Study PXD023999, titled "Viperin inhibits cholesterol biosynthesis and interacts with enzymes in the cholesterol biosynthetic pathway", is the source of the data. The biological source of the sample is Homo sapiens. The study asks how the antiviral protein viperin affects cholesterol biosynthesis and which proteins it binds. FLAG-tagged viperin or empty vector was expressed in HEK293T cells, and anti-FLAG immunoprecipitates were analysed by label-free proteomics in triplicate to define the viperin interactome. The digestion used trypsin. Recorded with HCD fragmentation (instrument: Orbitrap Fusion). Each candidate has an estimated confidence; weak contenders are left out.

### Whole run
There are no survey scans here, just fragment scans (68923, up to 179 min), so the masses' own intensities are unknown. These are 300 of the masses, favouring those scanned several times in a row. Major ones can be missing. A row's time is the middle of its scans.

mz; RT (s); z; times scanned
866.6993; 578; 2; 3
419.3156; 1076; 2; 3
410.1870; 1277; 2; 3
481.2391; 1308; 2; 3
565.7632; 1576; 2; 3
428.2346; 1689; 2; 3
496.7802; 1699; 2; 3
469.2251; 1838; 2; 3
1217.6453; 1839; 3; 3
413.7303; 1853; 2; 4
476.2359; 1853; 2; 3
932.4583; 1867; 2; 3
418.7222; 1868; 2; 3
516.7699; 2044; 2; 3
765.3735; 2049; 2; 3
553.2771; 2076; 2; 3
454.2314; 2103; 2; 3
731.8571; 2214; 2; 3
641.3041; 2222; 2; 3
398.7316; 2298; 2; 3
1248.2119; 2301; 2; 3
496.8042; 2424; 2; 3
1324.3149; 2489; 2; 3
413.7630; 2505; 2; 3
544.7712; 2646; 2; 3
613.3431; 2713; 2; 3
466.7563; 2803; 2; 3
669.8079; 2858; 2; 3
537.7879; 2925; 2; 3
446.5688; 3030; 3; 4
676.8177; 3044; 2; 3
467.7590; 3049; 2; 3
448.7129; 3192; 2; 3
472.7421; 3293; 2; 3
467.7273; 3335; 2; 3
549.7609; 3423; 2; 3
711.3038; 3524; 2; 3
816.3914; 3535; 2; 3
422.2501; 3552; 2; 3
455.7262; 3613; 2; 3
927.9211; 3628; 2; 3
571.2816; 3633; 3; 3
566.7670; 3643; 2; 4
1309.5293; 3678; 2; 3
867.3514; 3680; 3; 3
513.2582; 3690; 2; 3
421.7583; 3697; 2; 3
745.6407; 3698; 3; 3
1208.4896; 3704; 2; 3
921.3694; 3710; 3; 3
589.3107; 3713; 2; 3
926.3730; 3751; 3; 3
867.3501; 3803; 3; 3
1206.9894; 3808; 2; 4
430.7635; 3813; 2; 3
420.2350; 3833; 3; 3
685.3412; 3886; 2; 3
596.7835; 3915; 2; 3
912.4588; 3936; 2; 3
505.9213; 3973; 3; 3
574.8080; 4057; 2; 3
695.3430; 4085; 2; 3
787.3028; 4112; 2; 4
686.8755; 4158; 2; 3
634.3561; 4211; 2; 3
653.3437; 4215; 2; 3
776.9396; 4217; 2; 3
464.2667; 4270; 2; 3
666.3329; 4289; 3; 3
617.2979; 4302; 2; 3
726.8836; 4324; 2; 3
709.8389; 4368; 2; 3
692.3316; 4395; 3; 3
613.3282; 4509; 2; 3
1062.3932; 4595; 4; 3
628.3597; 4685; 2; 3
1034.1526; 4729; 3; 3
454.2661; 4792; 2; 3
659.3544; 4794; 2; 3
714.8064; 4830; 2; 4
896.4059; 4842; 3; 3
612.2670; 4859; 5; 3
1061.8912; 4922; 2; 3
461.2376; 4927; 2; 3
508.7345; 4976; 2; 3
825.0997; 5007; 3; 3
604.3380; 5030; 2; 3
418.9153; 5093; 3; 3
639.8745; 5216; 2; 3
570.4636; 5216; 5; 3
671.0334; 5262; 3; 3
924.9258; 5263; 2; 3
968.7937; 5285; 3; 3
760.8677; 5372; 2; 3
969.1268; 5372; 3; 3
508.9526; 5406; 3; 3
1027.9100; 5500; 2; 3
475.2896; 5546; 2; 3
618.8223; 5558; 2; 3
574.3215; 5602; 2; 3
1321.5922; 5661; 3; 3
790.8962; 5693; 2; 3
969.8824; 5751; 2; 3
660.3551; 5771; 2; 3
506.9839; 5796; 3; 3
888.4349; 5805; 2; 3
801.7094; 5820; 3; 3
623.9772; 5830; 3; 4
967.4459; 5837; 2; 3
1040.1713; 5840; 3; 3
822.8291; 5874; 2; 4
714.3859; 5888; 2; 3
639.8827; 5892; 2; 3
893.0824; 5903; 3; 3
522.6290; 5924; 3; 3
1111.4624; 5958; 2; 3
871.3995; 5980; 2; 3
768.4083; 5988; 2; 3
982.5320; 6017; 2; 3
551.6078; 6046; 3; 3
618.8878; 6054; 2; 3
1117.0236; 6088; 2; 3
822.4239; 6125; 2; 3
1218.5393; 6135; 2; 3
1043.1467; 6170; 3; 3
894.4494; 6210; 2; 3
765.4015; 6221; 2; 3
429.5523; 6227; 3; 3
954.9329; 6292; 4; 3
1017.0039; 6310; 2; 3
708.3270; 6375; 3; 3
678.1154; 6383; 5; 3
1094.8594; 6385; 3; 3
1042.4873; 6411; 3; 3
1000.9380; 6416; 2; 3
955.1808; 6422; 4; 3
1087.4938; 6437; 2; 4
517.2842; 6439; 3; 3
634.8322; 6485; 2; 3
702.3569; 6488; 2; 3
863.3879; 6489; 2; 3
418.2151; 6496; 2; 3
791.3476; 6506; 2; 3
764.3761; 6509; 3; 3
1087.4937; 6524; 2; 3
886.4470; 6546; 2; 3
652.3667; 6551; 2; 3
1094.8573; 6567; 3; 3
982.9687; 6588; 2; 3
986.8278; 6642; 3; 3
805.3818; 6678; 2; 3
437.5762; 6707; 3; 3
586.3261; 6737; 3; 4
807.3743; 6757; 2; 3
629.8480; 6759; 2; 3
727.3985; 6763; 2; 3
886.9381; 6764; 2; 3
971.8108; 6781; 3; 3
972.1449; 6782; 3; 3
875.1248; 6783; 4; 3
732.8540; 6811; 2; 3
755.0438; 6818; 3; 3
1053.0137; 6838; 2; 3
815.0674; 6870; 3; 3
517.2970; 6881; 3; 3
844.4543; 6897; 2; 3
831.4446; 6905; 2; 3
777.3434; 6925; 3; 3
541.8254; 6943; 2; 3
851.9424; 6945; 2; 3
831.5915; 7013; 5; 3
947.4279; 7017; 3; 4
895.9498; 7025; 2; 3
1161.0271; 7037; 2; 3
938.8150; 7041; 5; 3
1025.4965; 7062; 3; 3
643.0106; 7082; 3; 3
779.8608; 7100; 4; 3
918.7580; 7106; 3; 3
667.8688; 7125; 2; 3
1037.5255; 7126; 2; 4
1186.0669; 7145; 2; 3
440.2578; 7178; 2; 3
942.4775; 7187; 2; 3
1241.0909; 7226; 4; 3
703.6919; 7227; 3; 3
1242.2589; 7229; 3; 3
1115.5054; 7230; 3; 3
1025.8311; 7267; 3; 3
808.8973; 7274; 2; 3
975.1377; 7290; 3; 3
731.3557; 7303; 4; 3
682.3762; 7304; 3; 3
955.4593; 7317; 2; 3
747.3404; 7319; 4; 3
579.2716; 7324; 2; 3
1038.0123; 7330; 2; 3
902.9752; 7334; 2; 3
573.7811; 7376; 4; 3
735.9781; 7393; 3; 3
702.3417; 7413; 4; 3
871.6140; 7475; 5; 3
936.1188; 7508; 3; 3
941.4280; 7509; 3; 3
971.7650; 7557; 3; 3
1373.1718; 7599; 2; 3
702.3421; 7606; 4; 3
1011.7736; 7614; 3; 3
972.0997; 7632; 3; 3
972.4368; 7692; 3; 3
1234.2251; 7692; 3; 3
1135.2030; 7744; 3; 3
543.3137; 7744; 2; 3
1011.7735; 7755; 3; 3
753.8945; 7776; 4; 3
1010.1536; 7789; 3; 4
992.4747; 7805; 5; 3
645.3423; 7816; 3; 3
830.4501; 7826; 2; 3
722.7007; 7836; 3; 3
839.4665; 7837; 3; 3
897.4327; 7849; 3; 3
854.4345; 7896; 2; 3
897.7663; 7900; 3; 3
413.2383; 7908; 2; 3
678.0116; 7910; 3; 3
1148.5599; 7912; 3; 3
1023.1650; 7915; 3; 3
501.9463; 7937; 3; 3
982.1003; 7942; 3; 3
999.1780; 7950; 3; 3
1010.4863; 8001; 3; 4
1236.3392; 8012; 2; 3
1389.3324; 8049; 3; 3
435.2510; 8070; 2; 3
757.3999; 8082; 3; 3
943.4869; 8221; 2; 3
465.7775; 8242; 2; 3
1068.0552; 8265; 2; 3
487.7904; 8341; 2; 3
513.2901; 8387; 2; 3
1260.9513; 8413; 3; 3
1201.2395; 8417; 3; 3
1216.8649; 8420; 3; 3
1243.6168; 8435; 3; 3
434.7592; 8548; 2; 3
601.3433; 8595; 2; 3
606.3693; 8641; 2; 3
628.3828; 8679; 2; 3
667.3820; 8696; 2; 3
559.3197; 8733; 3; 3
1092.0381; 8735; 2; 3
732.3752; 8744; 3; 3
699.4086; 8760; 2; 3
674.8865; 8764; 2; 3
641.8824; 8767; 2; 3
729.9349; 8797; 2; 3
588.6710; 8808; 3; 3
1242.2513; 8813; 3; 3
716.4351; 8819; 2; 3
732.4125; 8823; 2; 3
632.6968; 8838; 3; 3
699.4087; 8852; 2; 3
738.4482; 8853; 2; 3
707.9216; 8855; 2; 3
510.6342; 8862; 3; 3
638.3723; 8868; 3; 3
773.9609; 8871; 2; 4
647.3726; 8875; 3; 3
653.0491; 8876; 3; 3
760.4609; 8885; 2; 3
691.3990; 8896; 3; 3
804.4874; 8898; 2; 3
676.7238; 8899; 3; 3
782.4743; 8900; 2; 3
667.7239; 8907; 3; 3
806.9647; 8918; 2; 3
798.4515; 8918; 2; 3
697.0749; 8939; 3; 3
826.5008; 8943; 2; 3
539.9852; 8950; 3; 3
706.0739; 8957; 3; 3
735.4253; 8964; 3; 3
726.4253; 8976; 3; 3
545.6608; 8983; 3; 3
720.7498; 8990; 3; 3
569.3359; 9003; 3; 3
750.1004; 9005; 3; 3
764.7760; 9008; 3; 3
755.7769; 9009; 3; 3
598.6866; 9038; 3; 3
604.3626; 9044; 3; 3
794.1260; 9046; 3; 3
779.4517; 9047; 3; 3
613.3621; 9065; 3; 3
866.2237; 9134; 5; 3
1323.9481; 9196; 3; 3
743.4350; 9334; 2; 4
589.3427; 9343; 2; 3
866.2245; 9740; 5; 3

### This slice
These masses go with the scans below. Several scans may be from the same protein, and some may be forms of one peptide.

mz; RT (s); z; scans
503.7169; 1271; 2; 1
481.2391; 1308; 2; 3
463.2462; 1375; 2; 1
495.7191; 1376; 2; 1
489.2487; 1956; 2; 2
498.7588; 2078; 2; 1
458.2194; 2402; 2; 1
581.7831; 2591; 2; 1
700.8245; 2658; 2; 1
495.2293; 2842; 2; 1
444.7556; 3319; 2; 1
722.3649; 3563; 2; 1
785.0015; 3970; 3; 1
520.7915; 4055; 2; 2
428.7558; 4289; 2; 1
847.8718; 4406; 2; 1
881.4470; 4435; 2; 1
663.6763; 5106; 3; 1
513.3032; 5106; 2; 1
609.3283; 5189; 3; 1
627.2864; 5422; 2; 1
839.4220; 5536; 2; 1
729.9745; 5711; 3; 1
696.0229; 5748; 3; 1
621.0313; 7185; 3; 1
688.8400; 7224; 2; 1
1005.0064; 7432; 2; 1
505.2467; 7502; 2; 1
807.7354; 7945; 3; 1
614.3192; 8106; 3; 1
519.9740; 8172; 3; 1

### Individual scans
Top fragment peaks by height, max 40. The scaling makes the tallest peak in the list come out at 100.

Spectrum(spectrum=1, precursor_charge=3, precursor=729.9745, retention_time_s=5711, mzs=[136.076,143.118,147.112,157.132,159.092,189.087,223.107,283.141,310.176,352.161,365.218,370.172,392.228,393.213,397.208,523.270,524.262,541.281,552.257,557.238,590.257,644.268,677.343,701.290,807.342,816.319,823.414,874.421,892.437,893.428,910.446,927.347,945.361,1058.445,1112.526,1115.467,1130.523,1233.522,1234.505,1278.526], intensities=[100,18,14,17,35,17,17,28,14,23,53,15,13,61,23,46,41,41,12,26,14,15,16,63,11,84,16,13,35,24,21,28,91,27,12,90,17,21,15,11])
Possible peptides:
- RDADADAGGGADGGDGRGGHSC[+57.0215]R via the M+1 peak | low, 60%
Identified fragments: 1115.467 y11, 1058.445 y10, 644.268 b6

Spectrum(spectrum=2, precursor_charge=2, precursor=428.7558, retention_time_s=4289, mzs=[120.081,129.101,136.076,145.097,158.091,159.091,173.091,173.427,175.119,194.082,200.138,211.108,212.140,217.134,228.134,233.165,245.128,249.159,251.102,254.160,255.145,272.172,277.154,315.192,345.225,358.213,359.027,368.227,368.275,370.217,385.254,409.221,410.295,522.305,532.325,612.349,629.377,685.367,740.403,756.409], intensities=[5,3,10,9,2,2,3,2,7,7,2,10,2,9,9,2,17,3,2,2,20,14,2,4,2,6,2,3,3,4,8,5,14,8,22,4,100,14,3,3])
Possible peptides:
- VQPFLPR | very high, 99%
Identified fragments: 629.377 y5, 532.325 y4, 255.145 y2-NH3, 245.128 int. PF, 272.172 y2, 211.108 b2-NH3, 228.134 b2, 217.134 int. PF-CO, 385.254 y3, 175.119 y1, 358.213 int. PFL, 120.081 imm F, 612.349 y5-NH3, 315.192 y5++, 368.227 y3-NH3, 740.403 y6-NH3, 158.091 y1-NH3, 254.160 y2-H2O, 200.138 a2

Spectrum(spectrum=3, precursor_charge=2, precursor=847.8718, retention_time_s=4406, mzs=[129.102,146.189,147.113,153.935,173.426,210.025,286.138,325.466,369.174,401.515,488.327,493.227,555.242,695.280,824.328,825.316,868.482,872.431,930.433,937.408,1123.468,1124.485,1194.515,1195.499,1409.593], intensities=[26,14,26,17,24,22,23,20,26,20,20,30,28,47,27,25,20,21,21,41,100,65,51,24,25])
Possible peptides:
- DGLTNAGELESDSGSDK | very high, 99%
Identified fragments: 1123.468 y11, 1194.515 y12, 695.280 y7, 937.408 y9, 493.227 y5, 555.242 b6-NH3, 824.328 y8, 147.113 y1, 129.102 y1-H2O, 369.174 b4-H2O, 1409.593 y14, 286.138 b3

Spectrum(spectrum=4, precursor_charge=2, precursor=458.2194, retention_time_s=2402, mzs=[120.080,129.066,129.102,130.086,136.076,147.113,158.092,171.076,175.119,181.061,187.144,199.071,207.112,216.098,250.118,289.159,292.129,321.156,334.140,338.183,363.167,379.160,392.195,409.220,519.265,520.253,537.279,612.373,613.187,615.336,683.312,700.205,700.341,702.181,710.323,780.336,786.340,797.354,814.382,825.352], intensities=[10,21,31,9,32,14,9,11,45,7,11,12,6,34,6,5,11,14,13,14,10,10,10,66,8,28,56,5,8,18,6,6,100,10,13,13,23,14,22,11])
Possible peptides:
- TNYQAYR | very high, 99%
Identified fragments: 700.341 y5, 409.220 y3, 537.279 y4, 175.119 y1, 216.098 b2, 136.076 imm Y, 520.253 y4-NH3, 814.382 y6, 797.354 y6-NH3, 321.156 y2-NH3, 338.183 y2, 199.071 b2-NH3, 292.129 int. YQ, 379.160 b3, 363.167 int. YQA, 392.195 y3-NH3, 158.092 y1-NH3, 519.265 y4-H2O, 683.312 y5-NH3

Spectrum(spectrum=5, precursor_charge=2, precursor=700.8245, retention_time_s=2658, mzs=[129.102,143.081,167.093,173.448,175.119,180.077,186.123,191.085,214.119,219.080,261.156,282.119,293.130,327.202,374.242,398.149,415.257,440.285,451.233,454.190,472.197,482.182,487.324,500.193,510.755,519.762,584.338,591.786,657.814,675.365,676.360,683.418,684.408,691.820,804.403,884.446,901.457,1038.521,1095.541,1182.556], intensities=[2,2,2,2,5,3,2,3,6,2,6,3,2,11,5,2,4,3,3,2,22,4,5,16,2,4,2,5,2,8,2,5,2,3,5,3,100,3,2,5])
Possible peptides:
- SMSGHPEAAQMVR | very high, 99%
Identified fragments: 901.457 y8, 472.197 a5, 500.193 b5, 675.365 y6, 175.119 y1, 804.403 y7, 591.786 y11++, 519.762 y9++, 482.182 b5-H2O, 191.085 a2, 451.233 y8++, 1038.521 y9, 691.820 prec-H2O++, 282.119 int. SGH, 219.080 b2, 143.081 int. AA, 510.755 y9-H2O++, 1095.541 y10

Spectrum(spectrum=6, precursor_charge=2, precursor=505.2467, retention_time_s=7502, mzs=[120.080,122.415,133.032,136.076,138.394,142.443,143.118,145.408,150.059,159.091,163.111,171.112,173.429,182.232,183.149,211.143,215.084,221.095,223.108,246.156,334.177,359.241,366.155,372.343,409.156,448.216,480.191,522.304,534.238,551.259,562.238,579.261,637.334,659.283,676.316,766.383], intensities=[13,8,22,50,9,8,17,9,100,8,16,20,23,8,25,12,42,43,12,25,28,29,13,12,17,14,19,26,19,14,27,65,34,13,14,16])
Possible peptides:
- VAYMNPIAM | very high, 99%
Identified fragments: 150.059 y1, 579.261 b5, 136.076 imm Y, 221.095 y2, 334.177 b3, 562.238 b5-NH3, 183.149 int. PI-CO, 171.112 b2, 480.191 int. AYMN, 409.156 int. YMN, 143.118 a2, 676.316 b6, 659.283 b6-NH3, 211.143 int. PI

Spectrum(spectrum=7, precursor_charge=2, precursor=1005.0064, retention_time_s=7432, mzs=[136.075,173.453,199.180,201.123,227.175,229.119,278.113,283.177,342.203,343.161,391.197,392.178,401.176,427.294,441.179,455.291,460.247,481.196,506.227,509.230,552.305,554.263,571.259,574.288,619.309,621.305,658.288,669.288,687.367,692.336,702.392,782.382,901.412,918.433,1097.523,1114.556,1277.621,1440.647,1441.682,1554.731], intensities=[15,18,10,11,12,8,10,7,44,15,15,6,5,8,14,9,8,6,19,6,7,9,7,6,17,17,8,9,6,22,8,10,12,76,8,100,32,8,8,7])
Possible peptides:
- IIDINYYPVPEAC[+57.0215]LSNK | very high, 99%
Identified fragments: 1114.556 y10, 918.433 y8, 342.203 b3, 1277.621 y11, 692.336 y6, 506.227 int. DINY, 621.305 y5, 391.197 int. INY, 343.161 int. DIN, 136.075 imm Y, 441.179 int. NYY, 901.412 y8-NH3, 227.175 b2, 201.123 int. LS, 199.180 a2, 278.113 int. NY, 455.291 b4, 554.263 int. INYY, 427.294 a4, 229.119 int. ID, 658.288 int. PEAC[+57.0215]LS, 1097.523 y10-NH3, 571.259 int. PEAC[+57.0215]L, 1554.731 y13, 552.305 b5-NH3

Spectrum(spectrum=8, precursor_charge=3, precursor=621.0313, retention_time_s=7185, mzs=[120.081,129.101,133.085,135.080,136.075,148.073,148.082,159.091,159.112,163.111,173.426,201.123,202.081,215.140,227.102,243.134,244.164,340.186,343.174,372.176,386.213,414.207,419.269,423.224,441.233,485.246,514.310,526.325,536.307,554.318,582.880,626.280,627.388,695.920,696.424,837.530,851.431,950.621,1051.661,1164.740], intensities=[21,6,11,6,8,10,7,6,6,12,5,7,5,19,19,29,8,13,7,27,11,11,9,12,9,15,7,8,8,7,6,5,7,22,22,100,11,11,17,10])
Possible peptides:
- IEEVPELTLPIIKPNR | very high, 99%
Identified fragments: 837.530 y7, 243.134 b2, 372.176 b3, 696.424 y12++ 13C, 695.920 y12++, 227.102 int. PE, 215.140 a2, 1051.661 y9, 340.186 int. PEL, 386.213 y3, 950.621 y8, 1164.740 y10, 441.233 int. PELT, 419.269 y7++, 526.325 y9++, 627.388 y5, 554.318 int. PELTL, 514.310 y4, 582.880 y10++

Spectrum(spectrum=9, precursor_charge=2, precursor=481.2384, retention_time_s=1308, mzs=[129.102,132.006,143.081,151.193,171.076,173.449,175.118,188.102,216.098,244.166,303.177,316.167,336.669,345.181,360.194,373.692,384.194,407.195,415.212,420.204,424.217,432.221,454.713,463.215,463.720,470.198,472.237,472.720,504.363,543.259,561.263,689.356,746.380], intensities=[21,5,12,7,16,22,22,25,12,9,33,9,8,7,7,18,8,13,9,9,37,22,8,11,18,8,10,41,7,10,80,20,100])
Possible peptides:
- NTGKEEQR | very high, 99%
Identified fragments: 746.380 y6, 561.263 y4, 472.720 prec-NH3++, 424.217 y7++, 303.177 y2, 188.102 a2, 175.118 y1, 432.221 y3, 689.356 y5, 373.692 y6++, 216.098 b2, 472.237 prec-H2O++, 415.212 y7-H2O++, 336.669 y5-NH3++, 345.181 y5++

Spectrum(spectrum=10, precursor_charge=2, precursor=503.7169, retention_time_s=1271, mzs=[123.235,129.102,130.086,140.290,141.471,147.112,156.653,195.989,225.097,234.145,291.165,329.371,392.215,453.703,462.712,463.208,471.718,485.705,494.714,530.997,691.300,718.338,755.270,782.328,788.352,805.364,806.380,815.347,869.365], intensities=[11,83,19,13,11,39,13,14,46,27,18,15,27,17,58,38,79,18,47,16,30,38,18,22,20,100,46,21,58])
Possible peptides:
- HSM[+15.9949]DQTGSK | very high, 99%
Identified fragments: 805.364 y8-CH4SO, 129.102 y1-H2O, 471.718 prec-CH4SO++, 869.365 y8, 494.714 prec-H2O++, 225.097 b2, 147.112 y1, 718.338 y7-CH4SO, 234.145 y2, 392.215 y4, 782.328 y7, 130.086 y1-NH3, 755.270 b7-H2O, 291.165 y3

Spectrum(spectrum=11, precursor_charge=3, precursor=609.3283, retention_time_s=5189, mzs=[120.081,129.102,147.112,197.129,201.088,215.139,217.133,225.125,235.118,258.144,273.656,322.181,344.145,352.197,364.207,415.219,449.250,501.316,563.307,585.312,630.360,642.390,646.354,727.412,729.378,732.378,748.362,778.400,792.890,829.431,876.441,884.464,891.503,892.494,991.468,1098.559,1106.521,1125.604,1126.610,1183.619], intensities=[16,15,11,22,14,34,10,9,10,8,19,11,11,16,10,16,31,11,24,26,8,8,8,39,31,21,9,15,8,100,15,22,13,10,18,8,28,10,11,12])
Possible peptides:
- HTLPPPPSGLPFNAQPR | very high, 99%
Identified fragments: 829.431 y7, 215.139 int. TL, 729.378 y14-NH3++, 449.250 b4, 585.312 y5, 197.129 int. TL-H2O, 884.464 b9, 732.378 y6, 273.656 b5++, 352.197 b3, 120.081 imm F, 415.219 y7++, 1183.619 y11, 322.181 b6++, 225.125 b4++, 258.144 int. SGL

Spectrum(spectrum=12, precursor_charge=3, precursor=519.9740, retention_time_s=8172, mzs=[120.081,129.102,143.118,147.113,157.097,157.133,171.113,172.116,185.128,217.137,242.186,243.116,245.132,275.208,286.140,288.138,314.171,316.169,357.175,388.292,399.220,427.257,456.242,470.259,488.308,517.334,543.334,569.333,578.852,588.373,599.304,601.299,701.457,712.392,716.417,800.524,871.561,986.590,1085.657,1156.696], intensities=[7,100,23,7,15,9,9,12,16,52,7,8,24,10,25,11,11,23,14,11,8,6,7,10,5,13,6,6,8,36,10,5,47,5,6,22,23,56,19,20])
Possible peptides:
- LKPWGLFEVLVEK | high, 85%
Identified fragments: 129.102 y1-H2O, 242.186 b2, 147.113 y1, 120.081 imm F, 716.417 y6, 488.308 y4

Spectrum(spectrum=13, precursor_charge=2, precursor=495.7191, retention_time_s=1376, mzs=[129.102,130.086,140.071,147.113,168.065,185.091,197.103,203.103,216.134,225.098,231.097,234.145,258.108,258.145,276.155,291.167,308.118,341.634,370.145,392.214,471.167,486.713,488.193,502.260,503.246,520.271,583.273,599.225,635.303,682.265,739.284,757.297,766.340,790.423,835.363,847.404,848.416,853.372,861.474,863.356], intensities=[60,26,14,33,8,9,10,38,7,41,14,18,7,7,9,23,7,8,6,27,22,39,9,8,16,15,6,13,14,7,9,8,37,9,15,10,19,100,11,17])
Against scan 10, the neutral mass is about 16.00 Da lighter. Shared peaks include scan 10's b2, y1, y2, y3 and y4. Shifted by that mass: that scan's y7 to 766.340, y8 to 853.372.
Possible peptides:
- HSMDQTGSK | very high, 99%
Identified fragments: 853.372 y8, 129.102 y1-H2O, 225.098 b2, 486.713 prec-H2O++, 766.340 y7, 147.113 y1, 392.214 y4, 130.086 y1-NH3, 291.167 y3, 471.167 b4, 234.145 y2, 503.246 y5-NH3, 520.271 y5, 835.363 y8-H2O, 635.303 y6, 599.225 b5, 197.103 a2, 739.284 b7-H2O, 757.297 b7, 502.260 y5-H2O, 341.634 b6-H2O++, 216.134 y2-H2O, 682.265 b6-H2O, 370.145 b7-H2O++

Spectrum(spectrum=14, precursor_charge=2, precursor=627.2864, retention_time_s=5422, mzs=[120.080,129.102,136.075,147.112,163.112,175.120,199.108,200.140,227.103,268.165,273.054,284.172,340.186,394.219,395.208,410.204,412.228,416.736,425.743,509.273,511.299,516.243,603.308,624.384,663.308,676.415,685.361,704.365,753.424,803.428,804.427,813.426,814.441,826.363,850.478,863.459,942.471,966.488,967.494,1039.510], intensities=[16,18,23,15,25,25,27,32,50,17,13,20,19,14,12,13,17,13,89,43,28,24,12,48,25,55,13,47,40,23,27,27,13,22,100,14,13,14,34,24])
Possible peptides:
- C[+39.9949]EMPELVQHK | moderate, 75%
Identified fragments: 850.478 y7, 425.743 y7++, 624.384 y5, 753.424 y6, 511.299 y4, 284.172 y2, 340.186 int. PEL, 129.102 y1-H2O, 412.228 y3, 147.112 y1, 394.219 y3-H2O, 416.736 y7-H2O++, 273.054 b2

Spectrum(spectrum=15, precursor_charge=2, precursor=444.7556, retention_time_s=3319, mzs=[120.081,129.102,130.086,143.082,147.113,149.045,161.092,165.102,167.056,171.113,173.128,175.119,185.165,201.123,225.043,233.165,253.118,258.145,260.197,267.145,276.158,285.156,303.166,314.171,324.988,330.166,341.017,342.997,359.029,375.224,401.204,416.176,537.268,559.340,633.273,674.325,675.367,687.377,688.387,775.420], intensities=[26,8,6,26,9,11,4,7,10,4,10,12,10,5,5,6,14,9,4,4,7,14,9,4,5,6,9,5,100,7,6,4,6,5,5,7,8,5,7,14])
Possible peptides:
- LSELAVEK | very high, 99%
Identified fragments: 775.420 y7, 173.128 a2, 147.113 y1, 258.145 y2-H2O, 129.102 y1-H2O, 375.224 y3, 688.387 y6, 276.158 y2, 401.204 int. SELA, 130.086 y1-NH3, 330.166 b3, 559.340 y5, 201.123 b2, 314.171 int. ELA

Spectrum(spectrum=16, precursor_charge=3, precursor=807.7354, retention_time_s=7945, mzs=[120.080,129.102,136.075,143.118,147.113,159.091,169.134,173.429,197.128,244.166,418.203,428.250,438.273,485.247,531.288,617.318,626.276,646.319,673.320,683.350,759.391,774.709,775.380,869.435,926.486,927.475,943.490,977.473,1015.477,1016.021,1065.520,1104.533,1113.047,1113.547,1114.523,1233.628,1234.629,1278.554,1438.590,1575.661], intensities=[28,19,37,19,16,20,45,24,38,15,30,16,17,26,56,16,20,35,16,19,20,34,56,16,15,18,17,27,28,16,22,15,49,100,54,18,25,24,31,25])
Possible peptides:
- VPPVLQVLHC[+57.0215]GDESMLDIGGER | high, 90%
Identified fragments: 1113.547 y20++ 13C, 531.288 y5, 1113.047 y20++, 169.134 a2, 197.128 b2, 646.319 y6, 774.709 y21+++, 1438.590 y13, 418.203 y4, 977.473 y9, 1575.661 y14, 1278.554 y12, 759.391 y7, 438.273 int. PVLQ, 1104.533 y20-NH3++

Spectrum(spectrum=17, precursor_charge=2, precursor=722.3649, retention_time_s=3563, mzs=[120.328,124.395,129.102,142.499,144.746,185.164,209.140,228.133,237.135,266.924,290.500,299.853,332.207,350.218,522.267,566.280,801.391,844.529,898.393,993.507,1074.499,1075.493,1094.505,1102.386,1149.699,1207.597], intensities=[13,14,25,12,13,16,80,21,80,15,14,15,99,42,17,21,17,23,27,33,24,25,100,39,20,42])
Possible peptides:
- HVIPVSSSDFNNK | high, 90%
Identified fragments: 1094.505 y10, 332.207 b3-H2O, 237.135 b2, 209.140 a2, 350.218 b3, 1207.597 y11, 898.393 y8, 129.102 y1-H2O, 522.267 y4

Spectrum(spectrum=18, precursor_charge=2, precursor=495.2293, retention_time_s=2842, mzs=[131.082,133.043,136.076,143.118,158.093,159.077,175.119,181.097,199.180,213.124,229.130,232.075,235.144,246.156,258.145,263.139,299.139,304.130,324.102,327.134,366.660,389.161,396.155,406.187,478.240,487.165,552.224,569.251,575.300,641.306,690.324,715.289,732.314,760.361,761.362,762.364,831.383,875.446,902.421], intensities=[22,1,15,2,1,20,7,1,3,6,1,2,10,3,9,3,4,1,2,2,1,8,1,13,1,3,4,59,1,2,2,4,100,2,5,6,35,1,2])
Possible peptides:
- SAVYYC[+57.0215]AR | very high, 99%
Identified fragments: 732.314 y5, 569.251 y4, 831.383 y6, 131.082 a2, 159.077 b2, 136.076 imm Y, 406.187 y3, 235.144 int. VY-CO, 258.145 b3, 389.161 y3-NH3, 175.119 y1, 552.224 y4-NH3, 715.289 y5-NH3, 299.139 int. YY-CO, 246.156 y2, 487.165 int. YYC[+57.0215], 263.139 int. VY, 324.102 int. YC[+57.0215], 232.075 int. C[+57.0215]A, 327.134 int. YY, 902.421 y7, 229.130 y2-NH3, 133.043 imm C(cam), 158.093 y1-NH3, 366.660 y5++

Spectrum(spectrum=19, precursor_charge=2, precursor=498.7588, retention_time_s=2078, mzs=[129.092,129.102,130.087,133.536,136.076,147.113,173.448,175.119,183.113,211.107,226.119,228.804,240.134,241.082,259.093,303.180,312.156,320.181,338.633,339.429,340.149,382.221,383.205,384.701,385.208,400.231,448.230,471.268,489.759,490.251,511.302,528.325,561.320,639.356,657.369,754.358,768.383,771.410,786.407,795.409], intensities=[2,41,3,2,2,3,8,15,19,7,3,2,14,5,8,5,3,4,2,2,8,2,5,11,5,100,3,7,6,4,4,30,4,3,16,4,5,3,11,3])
Possible peptides:
- [-17.0265]-QVEEKPQR | very high, 99%
Identified fragments: 400.231 y3, 528.325 y4, 183.113 a2, 657.369 y5, 175.119 y1, 384.701 y6-H2O++, 786.407 y6, 340.149 b3, 259.093 int. EE, 211.107 b2, 489.759 prec-H2O++, 303.180 y2, 241.082 int. EE-H2O, 383.205 y3-NH3, 511.302 y4-NH3, 490.251 prec-NH3++, 320.181 y5-H2O++, 639.356 y5-H2O, 226.119 int. PQ, 312.156 a3, 382.221 y3-H2O

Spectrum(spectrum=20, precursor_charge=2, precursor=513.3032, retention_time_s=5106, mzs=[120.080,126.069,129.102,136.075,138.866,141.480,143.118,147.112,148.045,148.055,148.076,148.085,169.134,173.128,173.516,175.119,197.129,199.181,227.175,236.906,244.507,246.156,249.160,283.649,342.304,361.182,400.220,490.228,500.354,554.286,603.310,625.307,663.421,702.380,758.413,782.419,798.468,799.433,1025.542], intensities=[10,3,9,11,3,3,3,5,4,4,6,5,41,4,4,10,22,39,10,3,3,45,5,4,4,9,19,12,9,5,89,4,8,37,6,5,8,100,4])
Possible peptides:
- IIPVIEDAR | moderate, 70%
- IIPVLEDAR | very low, 25%
Leucine and isoleucine cannot be told apart here.
Identified fragments (top candidate): 799.433 y7, 603.310 y5, 246.156 y2, 169.134 int. PV-CO, 199.181 a2, 702.380 y6, 197.129 int. PV, 400.220 y7++, 490.228 y4, 227.175 b2, 175.119 y1, 361.182 y3, 554.286 int. PVIED

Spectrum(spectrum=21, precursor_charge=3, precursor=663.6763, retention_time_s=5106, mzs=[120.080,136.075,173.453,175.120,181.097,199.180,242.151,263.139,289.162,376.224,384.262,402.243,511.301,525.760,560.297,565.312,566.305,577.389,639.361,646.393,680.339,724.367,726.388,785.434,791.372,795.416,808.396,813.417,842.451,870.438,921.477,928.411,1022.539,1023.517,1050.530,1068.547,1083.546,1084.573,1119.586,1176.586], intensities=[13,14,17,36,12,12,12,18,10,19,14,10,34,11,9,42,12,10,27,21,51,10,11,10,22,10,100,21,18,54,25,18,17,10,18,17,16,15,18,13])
Possible peptides:
- SRGPIQSSGPTIQDYLNR | very high, 99%
Identified fragments: 808.396 y6, 870.438 b9, 680.339 y5, 565.312 y4, 175.120 y1, 511.301 b5, 639.361 b6, 921.477 y7, 791.372 y6-NH3, 813.417 b8, 1119.586 y9, 842.451 a9, 1050.530 b11-H2O, 1022.539 y8, 1068.547 b11, 136.075 imm Y, 1176.586 y10, 242.151 int. IQ, 726.388 b7, 402.243 y3, 289.162 y2, 795.416 b8-H2O, 785.434 a8, 560.297 y9++

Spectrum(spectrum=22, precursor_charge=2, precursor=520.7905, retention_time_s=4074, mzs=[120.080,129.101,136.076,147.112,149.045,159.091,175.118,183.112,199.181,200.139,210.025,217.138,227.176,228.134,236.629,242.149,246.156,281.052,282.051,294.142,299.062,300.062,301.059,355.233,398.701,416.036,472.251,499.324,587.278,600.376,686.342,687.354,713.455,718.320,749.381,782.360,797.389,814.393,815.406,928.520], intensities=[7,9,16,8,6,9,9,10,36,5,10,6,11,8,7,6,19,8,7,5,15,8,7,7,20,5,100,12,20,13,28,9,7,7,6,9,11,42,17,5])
Possible peptides:
- LLQVDPEAR | very high, 99%
Identified fragments: 472.251 y4, 199.181 a2, 686.342 y6, 398.701 y7-H2O++, 587.278 y5, 246.156 y2, 227.176 b2, 175.118 y1, 228.134 int. QV, 236.629 y4++, 355.233 b3, 242.149 int. LQ, 200.139 int. QV-CO, 294.142 y5++

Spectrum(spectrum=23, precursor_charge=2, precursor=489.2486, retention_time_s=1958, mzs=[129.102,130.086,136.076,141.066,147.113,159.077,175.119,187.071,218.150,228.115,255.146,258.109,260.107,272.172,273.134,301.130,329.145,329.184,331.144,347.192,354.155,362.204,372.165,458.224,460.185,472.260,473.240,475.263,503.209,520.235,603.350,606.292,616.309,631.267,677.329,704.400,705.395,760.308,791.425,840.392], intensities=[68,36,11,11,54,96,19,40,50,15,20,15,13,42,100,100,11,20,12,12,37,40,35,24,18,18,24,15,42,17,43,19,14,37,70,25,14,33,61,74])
Possible peptides:
- DASTLQSQK | very high, 99%
Identified fragments: 159.077 a2, 129.102 y1-H2O, 791.425 y7, 147.113 y1, 603.350 y5, 187.071 b2, 362.204 y3, 130.086 y1-NH3, 704.400 y6, 473.240 y4-NH3, 329.184 int. LQS

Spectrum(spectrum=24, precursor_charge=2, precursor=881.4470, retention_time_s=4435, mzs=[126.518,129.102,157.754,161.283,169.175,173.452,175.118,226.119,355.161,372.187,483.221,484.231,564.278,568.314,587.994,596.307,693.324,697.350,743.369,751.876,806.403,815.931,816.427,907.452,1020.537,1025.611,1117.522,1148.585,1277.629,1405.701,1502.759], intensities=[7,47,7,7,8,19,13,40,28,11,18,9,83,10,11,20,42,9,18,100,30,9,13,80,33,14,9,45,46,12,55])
Possible peptides:
- MKPQEQLTLEPYER | very high, 99%
Identified fragments: 751.876 y12++, 564.278 y4, 907.452 y7, 1502.759 y12, 1277.629 y10, 1148.585 y9, 693.324 y5, 226.119 int. PQ, 1020.537 y8, 806.403 y6, 355.161 int. PQE, 596.307 int. PQEQL, 743.369 y12-NH3++, 483.221 int. PQEQ, 175.118 y1, 816.427 y13++ 13C, 1405.701 y11, 815.931 y13++, 697.350 int. PQEQLT

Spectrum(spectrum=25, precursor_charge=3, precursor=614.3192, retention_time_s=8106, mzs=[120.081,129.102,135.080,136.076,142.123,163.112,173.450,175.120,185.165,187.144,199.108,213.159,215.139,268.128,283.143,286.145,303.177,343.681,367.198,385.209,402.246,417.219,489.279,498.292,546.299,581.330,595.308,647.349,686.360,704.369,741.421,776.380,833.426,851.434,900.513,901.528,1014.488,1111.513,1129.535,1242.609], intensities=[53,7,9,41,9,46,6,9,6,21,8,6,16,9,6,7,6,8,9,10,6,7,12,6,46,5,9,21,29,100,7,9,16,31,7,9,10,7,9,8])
Possible peptides:
- LTPTSVLDYFGTGSVQR | very high, 99%
Identified fragments: 704.369 y7, 120.081 imm F, 546.299 y5, 136.076 imm Y, 851.434 y8, 686.360 y7-H2O, 187.144 a2, 647.349 y6, 833.426 y8-H2O, 215.139 b2, 489.279 y4, 1014.488 y9, 385.209 int. PTSV, 1129.535 y10, 175.120 y1, 343.681 y7-H2O++, 1242.609 y11, 199.108 int. TP, 417.219 y8-H2O++, 1111.513 y10-H2O, 498.292 int. PTSVL, 185.165 int. VL-CO, 213.159 int. VL, 303.177 y2, 402.246 y3, 581.330 b6-H2O

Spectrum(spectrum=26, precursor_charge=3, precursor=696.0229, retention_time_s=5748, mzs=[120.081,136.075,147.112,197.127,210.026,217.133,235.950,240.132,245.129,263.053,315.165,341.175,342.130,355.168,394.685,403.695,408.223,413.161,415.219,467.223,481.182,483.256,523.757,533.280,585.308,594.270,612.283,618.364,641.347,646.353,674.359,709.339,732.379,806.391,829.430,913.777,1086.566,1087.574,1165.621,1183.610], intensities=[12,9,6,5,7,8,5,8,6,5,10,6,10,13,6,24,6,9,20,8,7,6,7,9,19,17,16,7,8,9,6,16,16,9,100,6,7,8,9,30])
Relative to scan 11, this peptide measures about 260.08 Da heavier. Recurring here: that scan's y5, y6, y7, y7++ and y11. Shifted by that mass, divided by the ion's charge: scan 11's b3 to 612.283 (b5 here), b4 to 709.339 (b6 here), b4++ to 355.168 (b6++ here), b5++ to 403.695 (b7++ here).
Possible peptides:
- MEHTLPPPPSGLPFNAQPR | high, 90%
Identified fragments: 829.430 y7, 1183.610 y11, 403.695 b7++, 415.219 y7++, 585.308 y5, 594.270 b5-H2O, 612.283 b5, 732.379 y6, 709.339 b6, 355.168 b6++, 120.081 imm F, 1165.621 y11-H2O, 806.391 b7, 1087.574 y10 13C, 217.133 int. PF-CO, 481.182 b4-H2O, 1086.566 y10, 245.129 int. PF, 394.685 b7-H2O++

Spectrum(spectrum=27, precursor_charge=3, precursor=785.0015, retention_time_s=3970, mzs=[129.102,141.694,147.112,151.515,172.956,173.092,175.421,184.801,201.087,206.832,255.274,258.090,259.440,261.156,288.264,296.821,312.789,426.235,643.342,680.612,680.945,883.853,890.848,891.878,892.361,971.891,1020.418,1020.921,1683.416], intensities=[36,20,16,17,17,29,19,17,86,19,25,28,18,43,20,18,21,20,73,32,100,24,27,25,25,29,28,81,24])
Possible peptides:
- AEIPC[+57.0215]EDEQEQEHN[+0.9840]GPLDNK | high, 85%
Identified fragments: 201.087 b2, 643.342 y6, 261.156 y2, 129.102 y1-H2O, 680.612 y17+++, 971.891 y16++, 173.092 a2, 1020.418 y17++, 891.878 y15++, 147.112 y1

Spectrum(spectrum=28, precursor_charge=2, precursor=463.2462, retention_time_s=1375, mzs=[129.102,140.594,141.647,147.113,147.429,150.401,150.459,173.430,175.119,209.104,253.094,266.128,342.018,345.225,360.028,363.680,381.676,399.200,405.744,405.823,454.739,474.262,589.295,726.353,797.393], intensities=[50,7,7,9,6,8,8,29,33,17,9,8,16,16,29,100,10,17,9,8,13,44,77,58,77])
Possible peptides:
- KAHDEAVR | very high, 99%
Identified fragments: 363.680 y6++, 797.393 y7, 589.295 y5, 726.353 y6, 474.262 y4, 175.119 y1, 209.104 int. AH, 399.200 y7++, 345.225 y3, 253.094 int. HD

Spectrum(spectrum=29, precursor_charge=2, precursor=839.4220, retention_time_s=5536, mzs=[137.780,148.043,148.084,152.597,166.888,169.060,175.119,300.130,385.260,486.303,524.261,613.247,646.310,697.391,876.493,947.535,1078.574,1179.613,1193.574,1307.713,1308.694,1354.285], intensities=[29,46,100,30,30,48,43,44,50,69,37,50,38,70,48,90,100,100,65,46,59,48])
Possible peptides:
- GQNAQTMAYNITPLR | very high, 99%
Identified fragments: 1078.574 y9, 1179.613 y10, 947.535 y8, 486.303 y4, 385.260 y3, 169.060 b2-NH3, 876.493 y7, 300.130 b3, 175.119 y1

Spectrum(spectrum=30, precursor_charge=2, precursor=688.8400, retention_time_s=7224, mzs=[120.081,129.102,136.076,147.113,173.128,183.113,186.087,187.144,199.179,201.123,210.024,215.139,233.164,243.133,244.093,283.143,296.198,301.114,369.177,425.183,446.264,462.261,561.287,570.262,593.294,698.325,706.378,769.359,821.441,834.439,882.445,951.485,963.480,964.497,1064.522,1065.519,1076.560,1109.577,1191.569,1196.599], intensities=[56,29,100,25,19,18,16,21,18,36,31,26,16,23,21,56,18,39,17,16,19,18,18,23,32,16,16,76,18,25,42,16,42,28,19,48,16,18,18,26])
Possible peptides:
- ANDLEQIMESVK | very high, 99%
Identified fragments: 963.480 y8, 301.114 b3, 593.294 y5, 129.102 y1-H2O, 147.113 y1, 834.439 y7, 462.261 y4, 186.087 b2, 1076.560 y9, 706.378 y6
Looks chimeric with: VTLENFYSNLIAQHEER, 3+, precursor 688.34. Ions: 201.123 b2, 570.262 y4, 698.325 y5, 769.359 y6, 882.445 y7, 1196.599 y10

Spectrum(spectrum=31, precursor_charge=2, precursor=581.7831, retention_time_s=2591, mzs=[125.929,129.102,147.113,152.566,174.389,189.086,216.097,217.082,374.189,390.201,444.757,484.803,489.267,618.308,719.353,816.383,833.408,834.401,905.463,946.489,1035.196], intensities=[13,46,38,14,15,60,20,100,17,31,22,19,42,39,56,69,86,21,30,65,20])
Possible peptides:
- SEINTEVNEK | very high, 99%
Identified fragments: 217.082 b2, 833.408 y7, 816.383 y7-NH3, 946.489 y8, 189.086 a2, 719.353 y6, 129.102 y1-H2O, 489.267 y4, 618.308 y5, 147.113 y1, 390.201 y3, 216.097 int. NT

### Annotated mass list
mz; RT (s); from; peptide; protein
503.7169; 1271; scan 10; HSM[+15.9949]DQTGSK; CKAP5
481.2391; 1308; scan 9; NTGKEEQR; RRM1
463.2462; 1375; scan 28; KAHDEAVR; PES1
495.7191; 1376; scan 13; HSMDQTGSK; CKAP5
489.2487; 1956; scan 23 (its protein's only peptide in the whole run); DASTLQSQK; HMGN4 (rests on one peptide)
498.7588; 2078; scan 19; [-17.0265]-QVEEKPQR; CKAP5
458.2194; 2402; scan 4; TNYQAYR; RFC1
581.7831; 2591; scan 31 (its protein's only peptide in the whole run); SEINTEVNEK; CEP97 (rests on one peptide)
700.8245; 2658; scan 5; SMSGHPEAAQMVR; CKAP5
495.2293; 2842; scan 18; SAVYYC[+57.0215]AR; -
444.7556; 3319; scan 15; LSELAVEK; WDHD1
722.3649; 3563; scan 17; HVIPVSSSDFNNK; TASOR
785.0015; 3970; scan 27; AEIPC[+57.0215]EDEQEQEHN[+0.9840]GPLDNK; SRPK1
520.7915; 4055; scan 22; LLQVDPEAR; PHKG2
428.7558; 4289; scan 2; VQPFLPR; DDX51
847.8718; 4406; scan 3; DGLTNAGELESDSGSDK; BMI1
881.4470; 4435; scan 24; MKPQEQLTLEPYER; FBL
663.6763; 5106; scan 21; SRGPIQSSGPTIQDYLNR; FAM133B
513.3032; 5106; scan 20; IIPVIEDAR (I or L uncertain); FBL (or a close relative)
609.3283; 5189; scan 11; HTLPPPPSGLPFNAQPR; U2SURP
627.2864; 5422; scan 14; C[+39.9949]EMPELVQHK (uncertain); CKAP5, if the peptide is right
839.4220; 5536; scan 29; GQNAQTMAYNITPLR; CSDE1
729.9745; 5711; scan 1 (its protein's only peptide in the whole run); RDADADAGGGADGGDGRGGHSC[+57.0215]R via the M+1 peak (uncertain); LAGE3, if the peptide is right (rests on one peptide)
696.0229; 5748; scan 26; MEHTLPPPPSGLPFNAQPR; U2SURP
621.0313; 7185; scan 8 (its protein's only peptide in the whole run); IEEVPELTLPIIKPNR; PRDM10 (rests on one peptide)
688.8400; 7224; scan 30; ANDLEQIMESVK; CEP70
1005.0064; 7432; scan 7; IIDINYYPVPEAC[+57.0215]LSNK; RRM1
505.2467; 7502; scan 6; VAYMNPIAM; FAM133B (or a close relative)
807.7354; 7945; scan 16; VPPVLQVLHC[+57.0215]GDESMLDIGGER; DDX41
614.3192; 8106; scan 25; LTPTSVLDYFGTGSVQR; RFC1
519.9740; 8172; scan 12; LKPWGLFEVLVEK; SRPK1

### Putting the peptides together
- Scans 4 and 25: 2 peptides of Replication factor C subunit 1 (RFC1, P35251). These scans cover residues 160-176 and 377-383 of its 1148 residues.
- Scans 5, 10, 13 and 19: 3 peptides of Cytoskeleton-associated protein 5 (CKAP5, Q14008). These scans cover residues 1434-1441, 1469-1481 and 1800-1808 of its 2032 residues. Scan 14 may belong here too.
- Scans 6 and 21: 2 peptides of Protein FAM133B (FAM133B, Q5BKY9). These scans cover residues 8-16 and 19-36 of its 247 residues. 1 of the peptides could also come from a close relative.
- Scans 7 and 9: 2 peptides of Ribonucleoside-diphosphate reductase large subunit (RRM1, P23921). These scans cover residues 317-324 and 480-496 of its 792 residues.
- Scans 11 and 26: 2 peptides of U2 snRNP-associated SURP motif-containing protein (U2SURP, O15042). These scans cover residues 370-388 of its 1029 residues.
- Scans 12 and 27: 2 peptides of SRSF protein kinase 1 (SRPK1, Q96SB4). These scans cover residues 451-470 and 603-615 of its 655 residues.
- Scans 20 and 24: 2 peptides of rRNA 2'-O-methyltransferase fibrillarin (FBL, P22087). These scans cover residues 210-218 and 291-304 of its 321 residues. 1 of the peptides could also come from a close relative.